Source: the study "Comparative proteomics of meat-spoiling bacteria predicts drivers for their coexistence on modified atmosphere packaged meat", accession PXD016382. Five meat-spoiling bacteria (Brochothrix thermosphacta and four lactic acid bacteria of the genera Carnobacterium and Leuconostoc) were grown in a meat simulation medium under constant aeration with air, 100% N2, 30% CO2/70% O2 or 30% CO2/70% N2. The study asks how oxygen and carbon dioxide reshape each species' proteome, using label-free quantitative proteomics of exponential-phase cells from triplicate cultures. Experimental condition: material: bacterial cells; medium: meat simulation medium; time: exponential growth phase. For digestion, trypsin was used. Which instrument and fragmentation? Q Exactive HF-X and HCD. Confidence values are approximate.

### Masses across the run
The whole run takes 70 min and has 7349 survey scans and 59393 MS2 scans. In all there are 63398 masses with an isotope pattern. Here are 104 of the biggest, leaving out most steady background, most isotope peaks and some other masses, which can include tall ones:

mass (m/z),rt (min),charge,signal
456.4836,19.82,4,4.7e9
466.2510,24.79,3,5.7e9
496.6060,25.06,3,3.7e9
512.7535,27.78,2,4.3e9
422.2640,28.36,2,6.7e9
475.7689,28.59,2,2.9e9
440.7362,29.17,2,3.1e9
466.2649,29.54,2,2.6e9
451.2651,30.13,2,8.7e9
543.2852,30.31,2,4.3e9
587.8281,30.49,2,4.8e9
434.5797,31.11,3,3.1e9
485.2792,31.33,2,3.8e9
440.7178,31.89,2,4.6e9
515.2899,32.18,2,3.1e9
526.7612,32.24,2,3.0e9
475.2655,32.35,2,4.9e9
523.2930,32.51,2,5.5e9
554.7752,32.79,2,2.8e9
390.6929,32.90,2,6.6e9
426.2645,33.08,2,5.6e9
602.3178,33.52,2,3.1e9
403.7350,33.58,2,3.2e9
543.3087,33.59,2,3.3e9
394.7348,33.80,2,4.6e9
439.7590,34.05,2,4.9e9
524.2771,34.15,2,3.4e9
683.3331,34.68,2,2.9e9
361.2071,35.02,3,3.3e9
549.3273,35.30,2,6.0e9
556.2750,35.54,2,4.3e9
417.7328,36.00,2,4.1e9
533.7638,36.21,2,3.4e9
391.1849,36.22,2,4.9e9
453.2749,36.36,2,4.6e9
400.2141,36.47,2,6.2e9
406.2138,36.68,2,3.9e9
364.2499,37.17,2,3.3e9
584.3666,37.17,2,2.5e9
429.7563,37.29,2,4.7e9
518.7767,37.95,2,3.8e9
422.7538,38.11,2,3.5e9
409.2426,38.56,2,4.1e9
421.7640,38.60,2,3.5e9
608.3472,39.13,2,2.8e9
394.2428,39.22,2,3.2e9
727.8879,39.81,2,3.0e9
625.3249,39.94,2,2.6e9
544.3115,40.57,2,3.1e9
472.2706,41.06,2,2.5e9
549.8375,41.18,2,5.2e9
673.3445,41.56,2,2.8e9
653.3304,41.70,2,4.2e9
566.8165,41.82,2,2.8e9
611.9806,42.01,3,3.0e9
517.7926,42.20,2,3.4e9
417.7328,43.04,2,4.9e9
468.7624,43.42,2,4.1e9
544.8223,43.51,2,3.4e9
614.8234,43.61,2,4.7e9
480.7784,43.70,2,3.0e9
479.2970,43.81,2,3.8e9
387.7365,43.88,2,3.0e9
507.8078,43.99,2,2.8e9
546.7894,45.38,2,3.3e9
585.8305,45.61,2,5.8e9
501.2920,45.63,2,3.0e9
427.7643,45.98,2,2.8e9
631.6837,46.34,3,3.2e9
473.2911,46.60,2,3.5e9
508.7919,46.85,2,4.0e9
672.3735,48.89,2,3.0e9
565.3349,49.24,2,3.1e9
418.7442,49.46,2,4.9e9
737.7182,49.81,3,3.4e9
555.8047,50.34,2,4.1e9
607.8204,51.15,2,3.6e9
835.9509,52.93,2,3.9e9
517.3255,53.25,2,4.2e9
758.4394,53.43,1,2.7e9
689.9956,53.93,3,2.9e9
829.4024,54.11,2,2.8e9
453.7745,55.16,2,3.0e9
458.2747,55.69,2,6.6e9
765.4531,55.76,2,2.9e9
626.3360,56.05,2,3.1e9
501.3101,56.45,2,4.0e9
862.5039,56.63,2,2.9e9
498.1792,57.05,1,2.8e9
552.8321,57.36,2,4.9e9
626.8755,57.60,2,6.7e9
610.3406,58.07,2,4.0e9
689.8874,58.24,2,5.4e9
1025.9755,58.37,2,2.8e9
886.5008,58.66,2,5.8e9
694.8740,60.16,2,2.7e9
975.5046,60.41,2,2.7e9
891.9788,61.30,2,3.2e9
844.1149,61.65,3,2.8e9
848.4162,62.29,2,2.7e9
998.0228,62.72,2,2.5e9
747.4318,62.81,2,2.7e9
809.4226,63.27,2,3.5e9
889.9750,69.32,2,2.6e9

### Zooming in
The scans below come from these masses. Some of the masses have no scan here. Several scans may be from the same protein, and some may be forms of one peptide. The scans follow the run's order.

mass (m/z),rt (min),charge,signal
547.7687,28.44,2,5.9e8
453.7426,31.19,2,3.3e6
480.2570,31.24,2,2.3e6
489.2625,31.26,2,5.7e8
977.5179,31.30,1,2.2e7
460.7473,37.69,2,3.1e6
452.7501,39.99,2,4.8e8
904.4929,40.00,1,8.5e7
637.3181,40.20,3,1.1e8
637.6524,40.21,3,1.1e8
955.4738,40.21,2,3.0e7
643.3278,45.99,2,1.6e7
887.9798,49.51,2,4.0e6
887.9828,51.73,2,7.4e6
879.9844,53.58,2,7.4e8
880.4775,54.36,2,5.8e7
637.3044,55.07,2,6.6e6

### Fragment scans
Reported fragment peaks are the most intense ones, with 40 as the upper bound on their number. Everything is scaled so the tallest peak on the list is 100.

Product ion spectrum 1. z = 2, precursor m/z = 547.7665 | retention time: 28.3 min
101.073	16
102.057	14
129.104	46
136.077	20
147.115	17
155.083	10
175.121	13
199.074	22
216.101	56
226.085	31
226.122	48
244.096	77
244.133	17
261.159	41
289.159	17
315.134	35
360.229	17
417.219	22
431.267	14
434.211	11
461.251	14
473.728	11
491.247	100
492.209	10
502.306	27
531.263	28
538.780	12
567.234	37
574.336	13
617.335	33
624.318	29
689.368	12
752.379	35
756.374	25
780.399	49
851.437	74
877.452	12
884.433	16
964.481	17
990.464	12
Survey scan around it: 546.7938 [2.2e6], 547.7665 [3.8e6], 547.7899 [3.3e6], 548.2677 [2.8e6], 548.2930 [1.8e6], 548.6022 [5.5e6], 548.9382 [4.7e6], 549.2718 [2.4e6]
Annotated peaks: 147.115 y1+ | 261.159 y2+ | 360.229 y3+ | 431.267 y4+ | 502.306 y5+ | 617.335 y6+ | 780.399 y7+ | 851.437 y8+ | 244.096 b2+ | 315.134 b3+ | 129.104 y1-H2O+ | 244.133 y2-NH3+ | 417.219 y8-H2O++ | 226.085 b2-H2O+ | 216.101 a2+ | 102.057 immonium E | 136.077 immonium Y
Top candidate: NEAYDAAVNK
Conf.: confident, 99%
Other contenders: -
Source protein: Oligopeptide ABC transporter, periplasmic oligopeptide-binding protein OppA (TC 3.A.1.5.1) (C122C_1639, A0A9Q3SX55)

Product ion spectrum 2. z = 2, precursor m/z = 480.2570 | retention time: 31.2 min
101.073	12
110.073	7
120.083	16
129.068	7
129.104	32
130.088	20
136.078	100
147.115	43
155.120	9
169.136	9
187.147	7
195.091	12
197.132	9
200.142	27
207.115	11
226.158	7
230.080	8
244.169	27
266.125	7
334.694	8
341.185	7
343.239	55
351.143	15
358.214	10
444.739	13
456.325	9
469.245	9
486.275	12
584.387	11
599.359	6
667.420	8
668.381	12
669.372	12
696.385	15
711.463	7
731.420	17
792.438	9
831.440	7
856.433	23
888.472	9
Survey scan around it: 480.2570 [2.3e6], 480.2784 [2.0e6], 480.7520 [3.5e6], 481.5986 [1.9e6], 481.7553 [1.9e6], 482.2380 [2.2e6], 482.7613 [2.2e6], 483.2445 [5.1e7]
Annotated peaks: 147.115 y1+ | 244.169 y2+ | 358.214 y3+ | 486.275 y4+ | 599.359 y5+ | 668.381 y6+ | 334.694 y6++ | 831.440 y7+ | 888.472 y8+ | 444.739 y8++ | 129.068 b2+ | 129.104 y1-H2O+ | 130.088 y1-NH3+ | 226.158 y2-H2O+ | 341.185 y3-NH3+ | 469.245 y4-NH3+ | 101.073 a2+ | 136.078 immonium Y
Top candidate: AGYS[Dehydrated]LQNPK
Conf.: probable, 90%
Other contenders: -
Source protein: Oligopeptide ABC transporter, periplasmic oligopeptide-binding protein OppA (TC 3.A.1.5.1) (C122C_1639, A0A9Q3SX55)

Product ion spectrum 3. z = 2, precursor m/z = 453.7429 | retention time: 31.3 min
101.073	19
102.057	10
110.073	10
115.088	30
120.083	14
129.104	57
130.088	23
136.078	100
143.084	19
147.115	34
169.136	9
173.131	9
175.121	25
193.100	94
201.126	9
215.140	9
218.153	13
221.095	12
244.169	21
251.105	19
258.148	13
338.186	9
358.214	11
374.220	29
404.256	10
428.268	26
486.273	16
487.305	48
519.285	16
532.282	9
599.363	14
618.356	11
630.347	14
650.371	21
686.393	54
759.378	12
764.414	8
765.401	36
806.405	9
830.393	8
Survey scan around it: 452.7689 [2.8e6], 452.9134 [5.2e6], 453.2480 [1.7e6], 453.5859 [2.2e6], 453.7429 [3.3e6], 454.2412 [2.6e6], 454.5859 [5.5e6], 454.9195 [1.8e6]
Compared with scan 2, this peptide measures about 53.03 Da lighter. Shared peaks include that scan's y1+, y2+, y3+, y4+ and y5+.
Annotated peaks: 147.115 y1+ | 244.169 y2+ | 358.214 y3+ | 486.273 y4+ | 599.363 y5+ | 686.393 y6+ | 221.095 b2+ | 129.104 y1-H2O+ | 130.088 y1-NH3+ | 193.100 a2+ | 173.131 internal SL-CO | 201.126 internal SL | 251.105 internal YS | 101.073 immonium Q | 136.078 immonium Y
Top candidate: GYSLQNPK
Conf.: confident, 99%
Other contenders: -
Source protein: Oligopeptide ABC transporter, periplasmic oligopeptide-binding protein OppA (TC 3.A.1.5.1) (C122C_1639, A0A9Q3SX55)

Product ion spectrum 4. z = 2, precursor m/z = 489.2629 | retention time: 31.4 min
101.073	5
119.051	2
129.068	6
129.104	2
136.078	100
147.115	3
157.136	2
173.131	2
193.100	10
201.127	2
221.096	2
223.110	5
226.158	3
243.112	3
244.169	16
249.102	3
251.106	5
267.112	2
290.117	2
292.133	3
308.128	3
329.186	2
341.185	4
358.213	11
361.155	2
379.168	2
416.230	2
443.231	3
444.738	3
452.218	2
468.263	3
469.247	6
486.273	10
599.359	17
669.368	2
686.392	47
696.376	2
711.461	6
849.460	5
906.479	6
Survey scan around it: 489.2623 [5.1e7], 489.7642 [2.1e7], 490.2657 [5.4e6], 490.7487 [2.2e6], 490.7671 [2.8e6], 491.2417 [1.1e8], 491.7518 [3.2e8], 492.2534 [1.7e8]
Compared with scan 2, this peptide measures about 18.01 Da heavier. Shared peaks include that scan's b2+, y1+, y2+, y3+, y4+ and y5+. Moved by the same mass: scan 2's y6+ to 686.392, y7+ to 849.460, y8+ to 906.479.
Annotated peaks: 147.115 y1+ | 244.169 y2+ | 358.213 y3+ | 486.273 y4+ | 599.359 y5+ | 686.392 y6+ | 849.460 y7+ | 906.479 y8+ | 129.068 b2+ | 292.133 b3+ | 379.168 b4+ | 129.104 y1-H2O+ | 226.158 y2-H2O+ | 341.185 y3-NH3+ | 468.263 y4-H2O+ | 469.247 y4-NH3+ | 669.368 y6-NH3+ | 416.230 y7-H2O++ | 444.738 y8-H2O++ | 361.155 b4-H2O+ | 101.073 a2+ | 173.131 internal SL-CO | 193.100 internal GY-CO | 201.127 internal SL | 221.096 internal GY | 223.110 internal YS-CO | 243.112 internal QN | 251.106 internal YS | 290.117 internal GYS-H2O | 308.128 internal GYS | 329.186 internal SLQ | 443.231 internal SLQN | 136.078 immonium Y
Top candidate: AGYSLQNPK
Conf.: confident, 99%
Other contenders: -
Source protein: Oligopeptide ABC transporter, periplasmic oligopeptide-binding protein OppA (TC 3.A.1.5.1) (C122C_1639, A0A9Q3SX55)

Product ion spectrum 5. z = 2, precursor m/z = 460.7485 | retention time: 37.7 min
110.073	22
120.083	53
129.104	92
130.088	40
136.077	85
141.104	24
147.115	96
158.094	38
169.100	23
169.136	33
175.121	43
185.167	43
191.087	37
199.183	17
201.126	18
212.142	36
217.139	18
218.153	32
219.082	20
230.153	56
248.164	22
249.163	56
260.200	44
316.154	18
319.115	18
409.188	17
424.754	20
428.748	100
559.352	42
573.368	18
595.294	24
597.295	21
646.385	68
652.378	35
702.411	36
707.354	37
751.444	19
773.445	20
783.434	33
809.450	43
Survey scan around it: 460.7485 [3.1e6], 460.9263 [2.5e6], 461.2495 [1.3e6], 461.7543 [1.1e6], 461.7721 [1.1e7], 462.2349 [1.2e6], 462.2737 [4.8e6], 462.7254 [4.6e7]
Annotated peaks: 147.115 y1+ | 260.200 y2+ | 573.368 y5+ | 702.411 y6+ | 773.445 y7+ | 219.082 b2+ | 129.104 y1-H2O+ | 130.088 y1-NH3+ | 597.295 b6-CH4SO+ | 191.087 a2+ | 428.748 precursor-CH4SO++
Top candidate: M[Oxidation]AEEALLK
Conf.: confident, 99%
Other contenders: -
Source protein: Oligopeptide ABC transporter, periplasmic oligopeptide-binding protein OppA (TC 3.A.1.5.1) (C122C_1639, A0A9Q3SX55)

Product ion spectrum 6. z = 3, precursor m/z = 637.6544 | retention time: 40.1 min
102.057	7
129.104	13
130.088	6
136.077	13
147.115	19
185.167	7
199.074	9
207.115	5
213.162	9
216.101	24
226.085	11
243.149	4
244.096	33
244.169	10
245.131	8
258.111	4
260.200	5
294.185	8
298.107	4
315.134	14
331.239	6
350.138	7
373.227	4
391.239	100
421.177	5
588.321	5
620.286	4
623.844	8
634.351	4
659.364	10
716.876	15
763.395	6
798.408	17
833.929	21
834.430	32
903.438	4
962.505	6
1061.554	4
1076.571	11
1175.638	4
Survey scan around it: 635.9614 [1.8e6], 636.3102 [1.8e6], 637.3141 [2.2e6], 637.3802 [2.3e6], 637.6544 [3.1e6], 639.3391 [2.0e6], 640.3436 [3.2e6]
Annotated peaks: 147.115 y1+ | 260.200 y2+ | 331.239 y3+ | 634.351 y6+ | 763.395 y7+ | 834.430 y8+ | 1076.571 y10+ | 1175.638 y11+ | 588.321 y11++ | 623.844 y12++ | 659.364 y13++ | 716.876 y14++ | 798.408 y15++ | 833.929 y16++ | 244.096 b2+ | 315.134 b3+ | 129.104 y1-H2O+ | 130.088 y1-NH3+ | 226.085 b2-H2O+ | 298.107 b3-NH3+ | 216.101 a2+ | 243.149 internal NK | 258.111 internal DAA | 350.138 internal AYD | 421.177 internal AYDA | 102.057 immonium E | 136.077 immonium Y
Top candidate: NEAYDAAVNKAESTDALK as its M+1 isotope
Conf.: confident, 99%
Other contenders: -
Source protein: Oligopeptide ABC transporter, periplasmic oligopeptide-binding protein OppA (TC 3.A.1.5.1) (C122C_1639, A0A9Q3SX55)

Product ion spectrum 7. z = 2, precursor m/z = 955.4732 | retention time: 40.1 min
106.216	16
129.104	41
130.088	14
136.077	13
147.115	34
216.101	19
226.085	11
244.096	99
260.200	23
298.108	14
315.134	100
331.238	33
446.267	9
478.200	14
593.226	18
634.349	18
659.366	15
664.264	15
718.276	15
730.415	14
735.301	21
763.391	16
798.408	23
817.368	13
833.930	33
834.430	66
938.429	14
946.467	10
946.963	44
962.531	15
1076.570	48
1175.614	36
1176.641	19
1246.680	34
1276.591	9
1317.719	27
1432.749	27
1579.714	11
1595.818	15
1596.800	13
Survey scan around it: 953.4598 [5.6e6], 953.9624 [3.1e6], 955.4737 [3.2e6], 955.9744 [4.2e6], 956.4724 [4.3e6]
Relative to scan 1, the neutral mass is about 815.41 Da heavier. The peaks in common include that scan's b2+, b3+ and y1+. Shifted by that mass: that scan's y2+ to 1076.570 (y10+ here), y4+ to 1246.680 (y12+ here), y5+ to 1317.719 (y13+ here), y6+ to 1432.749 (y14+ here), y7+ to 1595.818 (y15+ here).
Annotated peaks: 147.115 y1+ | 260.200 y2+ | 331.238 y3+ | 446.267 y4+ | 634.349 y6+ | 763.391 y7+ | 834.430 y8+ | 962.531 y9+ | 1076.570 y10+ | 1246.680 y12+ | 1317.719 y13+ | 659.366 y13++ | 1432.749 y14+ | 1595.818 y15+ | 798.408 y15++ | 833.930 y16++ | 244.096 b2+ | 315.134 b3+ | 478.200 b4+ | 593.226 b5+ | 664.264 b6+ | 735.301 b7+ | 1276.591 b12+ | 1579.714 b15+ | 129.104 y1-H2O+ | 130.088 y1-NH3+ | 226.085 b2-H2O+ | 298.108 b3-NH3+ | 718.276 b7-NH3+ | 817.368 b16-NH3++ | 216.101 a2+ | 946.467 precursor-H2O++ | 946.963 precursor-NH3++ | 136.077 immonium Y
Top candidate: NEAYDAAVNKAESTDALK
Conf.: confident, 99%
Other contenders: -
Source protein: Oligopeptide ABC transporter, periplasmic oligopeptide-binding protein OppA (TC 3.A.1.5.1) (C122C_1639, A0A9Q3SX55)

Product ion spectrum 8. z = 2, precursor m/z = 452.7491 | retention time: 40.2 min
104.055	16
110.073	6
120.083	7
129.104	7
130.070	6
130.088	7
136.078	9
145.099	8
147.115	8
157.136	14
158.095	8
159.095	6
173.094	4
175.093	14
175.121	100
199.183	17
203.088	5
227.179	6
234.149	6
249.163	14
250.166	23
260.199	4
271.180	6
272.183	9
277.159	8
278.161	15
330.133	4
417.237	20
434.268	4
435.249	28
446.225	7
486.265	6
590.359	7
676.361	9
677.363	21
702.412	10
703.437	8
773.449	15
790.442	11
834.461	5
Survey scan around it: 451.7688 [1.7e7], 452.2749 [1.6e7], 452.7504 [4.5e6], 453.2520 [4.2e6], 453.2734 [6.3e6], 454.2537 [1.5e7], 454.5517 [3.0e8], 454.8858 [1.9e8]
Compared with scan 5, this peptide measures about 16.00 Da lighter. Shared peaks include scan 5's y1+, y2+, y6+ and y7+. Shifted by that mass: that scan's b2+ to 203.088.
Annotated peaks: 147.115 y1+ | 260.199 y2+ | 702.412 y6+ | 773.449 y7+ | 203.088 b2+ | 129.104 y1-H2O+ | 130.088 y1-NH3+ | 175.093 a2+ | 104.055 immonium M
Top candidate: MAEEALLK
Conf.: confident, 99%
Other contenders: -
Source protein: Oligopeptide ABC transporter, periplasmic oligopeptide-binding protein OppA (TC 3.A.1.5.1) (C122C_1639, A0A9Q3SX55)

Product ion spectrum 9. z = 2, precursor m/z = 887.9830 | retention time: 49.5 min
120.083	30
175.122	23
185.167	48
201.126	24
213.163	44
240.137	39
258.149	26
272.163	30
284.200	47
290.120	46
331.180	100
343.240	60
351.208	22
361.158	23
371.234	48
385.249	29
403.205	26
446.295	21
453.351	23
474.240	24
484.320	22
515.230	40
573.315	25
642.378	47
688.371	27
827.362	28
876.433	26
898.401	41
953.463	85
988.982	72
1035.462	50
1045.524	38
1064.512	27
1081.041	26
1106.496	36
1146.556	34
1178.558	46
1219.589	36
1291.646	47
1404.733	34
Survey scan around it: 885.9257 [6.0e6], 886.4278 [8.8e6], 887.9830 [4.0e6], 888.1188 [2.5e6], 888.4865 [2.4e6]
Annotated peaks: 876.433 y7+ | 1064.512 y9+ | 1178.558 y10+ | 1291.646 y11+ | 1404.733 y12+ | 201.126 b2+ | 258.149 b3+ | 371.234 b4+ | 484.320 b5+ | 331.180 y2-H2O+ | 240.137 b3-H2O+ | 343.240 a4+ | 272.163 internal TGI | 284.200 internal GII | 385.249 internal TGII
Top candidate: VTGIILNSTGLNQDW[Oxidation]K
Conf.: possible, 40%
Other contenders: -
Source protein: Oligopeptide ABC transporter, periplasmic oligopeptide-binding protein OppA (TC 3.A.1.5.1) (C122C_1639, A0A9Q3SX55), if the peptide is right

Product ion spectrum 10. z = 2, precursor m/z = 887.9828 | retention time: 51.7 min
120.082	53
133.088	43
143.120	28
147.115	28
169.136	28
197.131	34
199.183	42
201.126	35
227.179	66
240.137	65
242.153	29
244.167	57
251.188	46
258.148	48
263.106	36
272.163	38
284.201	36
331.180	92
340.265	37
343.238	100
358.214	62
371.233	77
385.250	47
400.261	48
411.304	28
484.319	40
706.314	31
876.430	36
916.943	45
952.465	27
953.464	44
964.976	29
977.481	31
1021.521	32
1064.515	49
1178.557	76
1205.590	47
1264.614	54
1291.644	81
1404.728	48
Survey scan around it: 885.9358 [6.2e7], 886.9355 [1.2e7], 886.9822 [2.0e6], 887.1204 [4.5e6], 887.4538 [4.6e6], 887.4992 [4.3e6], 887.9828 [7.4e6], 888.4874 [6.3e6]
Annotated peaks: 147.115 y1+ | 876.430 y7+ | 977.481 y8+ | 1064.515 y9+ | 1178.557 y10+ | 1291.644 y11+ | 1404.728 y12+ | 201.126 b2+ | 258.148 b3+ | 371.233 b4+ | 484.319 b5+ | 331.180 y2-H2O+ | 240.137 b3-H2O+ | 343.238 a4+ | 272.163 internal TGI | 284.201 internal GII | 340.265 internal IIL | 385.250 internal TGII
Top candidate: VTGIILNSTGLNQDW[Oxidation]K
Conf.: likely, 70%
Other contenders: -
Source protein: Oligopeptide ABC transporter, periplasmic oligopeptide-binding protein OppA (TC 3.A.1.5.1) (C122C_1639, A0A9Q3SX55), if the peptide is right

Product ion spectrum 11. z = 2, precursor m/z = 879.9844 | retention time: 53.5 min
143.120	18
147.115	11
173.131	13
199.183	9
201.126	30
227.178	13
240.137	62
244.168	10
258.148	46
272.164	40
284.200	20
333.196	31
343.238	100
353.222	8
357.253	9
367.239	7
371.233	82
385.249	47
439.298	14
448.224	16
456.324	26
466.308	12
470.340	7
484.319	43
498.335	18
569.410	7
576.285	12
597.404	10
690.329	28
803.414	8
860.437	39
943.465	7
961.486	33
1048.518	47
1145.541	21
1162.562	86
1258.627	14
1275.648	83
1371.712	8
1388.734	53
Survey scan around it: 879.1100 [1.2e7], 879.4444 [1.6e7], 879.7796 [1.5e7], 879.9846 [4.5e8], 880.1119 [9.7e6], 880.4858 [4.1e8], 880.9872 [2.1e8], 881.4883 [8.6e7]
Annotated peaks: 147.115 y1+ | 333.196 y2+ | 448.224 y3+ | 576.285 y4+ | 690.329 y5+ | 803.414 y6+ | 860.437 y7+ | 961.486 y8+ | 1048.518 y9+ | 1162.562 y10+ | 1275.648 y11+ | 1388.734 y12+ | 201.126 b2+ | 258.148 b3+ | 371.233 b4+ | 484.319 b5+ | 597.404 b6+ | 1145.541 y10-NH3+ | 1258.627 y11-NH3+ | 1371.712 y12-NH3+ | 240.137 b3-H2O+ | 353.222 b4-H2O+ | 466.308 b5-H2O+ | 173.131 a2+ | 343.238 a4+ | 456.324 a5+ | 569.410 a6+ | 199.183 internal II-CO | 227.178 internal II | 272.164 internal TGI | 284.200 internal GII | 385.249 internal TGII
Top candidate: VTGIILNSTGLNQDWK
Conf.: confident, 99%
Other contenders: -
Source protein: Oligopeptide ABC transporter, periplasmic oligopeptide-binding protein OppA (TC 3.A.1.5.1) (C122C_1639, A0A9Q3SX55)

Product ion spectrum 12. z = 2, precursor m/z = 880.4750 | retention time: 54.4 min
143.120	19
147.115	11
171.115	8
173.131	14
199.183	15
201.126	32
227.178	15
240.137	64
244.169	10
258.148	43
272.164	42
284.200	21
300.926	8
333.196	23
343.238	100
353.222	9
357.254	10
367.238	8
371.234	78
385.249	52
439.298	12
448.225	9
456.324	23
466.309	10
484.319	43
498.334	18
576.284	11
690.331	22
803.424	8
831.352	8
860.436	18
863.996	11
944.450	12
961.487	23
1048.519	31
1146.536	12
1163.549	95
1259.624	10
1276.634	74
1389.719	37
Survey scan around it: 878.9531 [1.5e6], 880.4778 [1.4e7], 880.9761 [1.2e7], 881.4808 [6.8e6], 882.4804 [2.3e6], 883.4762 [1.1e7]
Compared with scan 11, the neutral mass is about 0.98 Da heavier. Shared peaks include scan 11's y1+, y2+, y3+, y4+, y5+, y7+, y8+ and y9+. Moved by the same mass: scan 11's y10+ to 1163.549, y11+ to 1276.634, y12+ to 1389.719.
Annotated peaks: 147.115 y1+ | 333.196 y2+ | 448.225 y3+ | 576.284 y4+ | 690.331 y5+ | 860.436 y7+ | 961.487 y8+ | 1048.519 y9+ | 1163.549 y10+ | 1276.634 y11+ | 1389.719 y12+ | 201.126 b2+ | 258.148 b3+ | 371.234 b4+ | 484.319 b5+ | 240.137 b3-H2O+ | 353.222 b4-H2O+ | 466.309 b5-H2O+ | 173.131 a2+ | 343.238 a4+ | 456.324 a5+ | 143.120 internal GI-CO | 171.115 internal GI | 199.183 internal II-CO | 227.178 internal II | 272.164 internal TGI | 284.200 internal GII | 385.249 internal TGII
Top candidate: VTGIILN[Deamidated]STGLNQDWK
Conf.: confident, 99%
Other contenders: -
Source protein: Oligopeptide ABC transporter, periplasmic oligopeptide-binding protein OppA (TC 3.A.1.5.1) (C122C_1639, A0A9Q3SX55)

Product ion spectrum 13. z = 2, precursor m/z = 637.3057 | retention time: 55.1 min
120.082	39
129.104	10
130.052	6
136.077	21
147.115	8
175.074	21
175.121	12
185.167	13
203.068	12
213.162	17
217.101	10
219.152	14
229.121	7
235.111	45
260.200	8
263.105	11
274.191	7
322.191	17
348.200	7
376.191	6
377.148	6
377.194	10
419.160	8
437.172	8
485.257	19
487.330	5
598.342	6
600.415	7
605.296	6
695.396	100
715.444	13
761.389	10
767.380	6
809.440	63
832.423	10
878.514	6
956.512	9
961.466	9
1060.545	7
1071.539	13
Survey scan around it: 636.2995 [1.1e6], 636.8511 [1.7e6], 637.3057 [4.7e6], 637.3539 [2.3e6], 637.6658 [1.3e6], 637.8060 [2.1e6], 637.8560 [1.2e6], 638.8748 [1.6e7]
Annotated peaks: 175.121 y1+ | 322.191 y2+ | 485.257 y3+ | 598.342 y4+ | 695.396 y5+ | 348.200 y5++ | 809.440 y6+ | 956.512 y7+ | 1071.539 y8+ | 203.068 b2+ | 175.074 a2+ | 235.111 internal N[Deamidated]F-CO | 263.105 internal N[Deamidated]F | 377.148 internal N[Deamidated]FN | 120.082 immonium F | 136.077 immonium Y
Top candidate: DSN[Deamidated]FNPLYFR
Conf.: confident, 99%
Other contenders: -
Source protein: Oligopeptide ABC transporter, periplasmic oligopeptide-binding protein OppA (TC 3.A.1.5.1) (C122C_1639, A0A9Q3SX55)

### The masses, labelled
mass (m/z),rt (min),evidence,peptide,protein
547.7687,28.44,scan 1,NEAYDAAVNK,"Oligopeptide ABC transporter, periplasmic oligopeptide-binding protein OppA (TC 3.A.1.5.1) (A0A9Q3SX55)"
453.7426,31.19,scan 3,GYSLQNPK,"Oligopeptide ABC transporter, periplasmic oligopeptide-binding protein OppA (TC 3.A.1.5.1) (A0A9Q3SX55)"
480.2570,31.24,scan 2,AGYS[Dehydrated]LQNPK,"Oligopeptide ABC transporter, periplasmic oligopeptide-binding protein OppA (TC 3.A.1.5.1) (A0A9Q3SX55)"
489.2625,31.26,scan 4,AGYSLQNPK,"Oligopeptide ABC transporter, periplasmic oligopeptide-binding protein OppA (TC 3.A.1.5.1) (A0A9Q3SX55)"
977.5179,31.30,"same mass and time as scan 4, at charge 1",AGYSLQNPK,"Oligopeptide ABC transporter, periplasmic oligopeptide-binding protein OppA (TC 3.A.1.5.1) (A0A9Q3SX55)"
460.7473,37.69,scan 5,M[Oxidation]AEEALLK,"Oligopeptide ABC transporter, periplasmic oligopeptide-binding protein OppA (TC 3.A.1.5.1) (A0A9Q3SX55)"
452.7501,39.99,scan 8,MAEEALLK,"Oligopeptide ABC transporter, periplasmic oligopeptide-binding protein OppA (TC 3.A.1.5.1) (A0A9Q3SX55)"
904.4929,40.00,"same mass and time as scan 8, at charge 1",MAEEALLK,"Oligopeptide ABC transporter, periplasmic oligopeptide-binding protein OppA (TC 3.A.1.5.1) (A0A9Q3SX55)"
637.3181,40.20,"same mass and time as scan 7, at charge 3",NEAYDAAVNKAESTDALK,"Oligopeptide ABC transporter, periplasmic oligopeptide-binding protein OppA (TC 3.A.1.5.1) (A0A9Q3SX55)"
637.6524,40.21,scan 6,NEAYDAAVNKAESTDALK as its M+1 isotope,"Oligopeptide ABC transporter, periplasmic oligopeptide-binding protein OppA (TC 3.A.1.5.1) (A0A9Q3SX55)"
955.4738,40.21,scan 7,NEAYDAAVNKAESTDALK,"Oligopeptide ABC transporter, periplasmic oligopeptide-binding protein OppA (TC 3.A.1.5.1) (A0A9Q3SX55)"
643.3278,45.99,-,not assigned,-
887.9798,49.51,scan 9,VTGIILNSTGLNQDW[Oxidation]K (only a guess),"Oligopeptide ABC transporter, periplasmic oligopeptide-binding protein OppA (TC 3.A.1.5.1) (A0A9Q3SX55), if the peptide is right"
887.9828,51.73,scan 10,VTGIILNSTGLNQDW[Oxidation]K (uncertain),"Oligopeptide ABC transporter, periplasmic oligopeptide-binding protein OppA (TC 3.A.1.5.1) (A0A9Q3SX55), if the peptide is right"
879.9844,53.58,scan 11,VTGIILNSTGLNQDWK,"Oligopeptide ABC transporter, periplasmic oligopeptide-binding protein OppA (TC 3.A.1.5.1) (A0A9Q3SX55)"
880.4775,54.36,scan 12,VTGIILN[Deamidated]STGLNQDWK,"Oligopeptide ABC transporter, periplasmic oligopeptide-binding protein OppA (TC 3.A.1.5.1) (A0A9Q3SX55)"
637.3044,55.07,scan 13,DSN[Deamidated]FNPLYFR,"Oligopeptide ABC transporter, periplasmic oligopeptide-binding protein OppA (TC 3.A.1.5.1) (A0A9Q3SX55)"

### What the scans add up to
- Scans 1, 2, 3, 4, 5, 6, 7, 8, 11, 12 and 13: 7 peptides of Oligopeptide ABC transporter, periplasmic oligopeptide-binding protein OppA (TC 3.A.1.5.1) (C122C_1639, A0A9Q3SX55). These scans cover residues 471-488 and 498-540 of its 545 residues. Scans 9 and 10 may belong here too.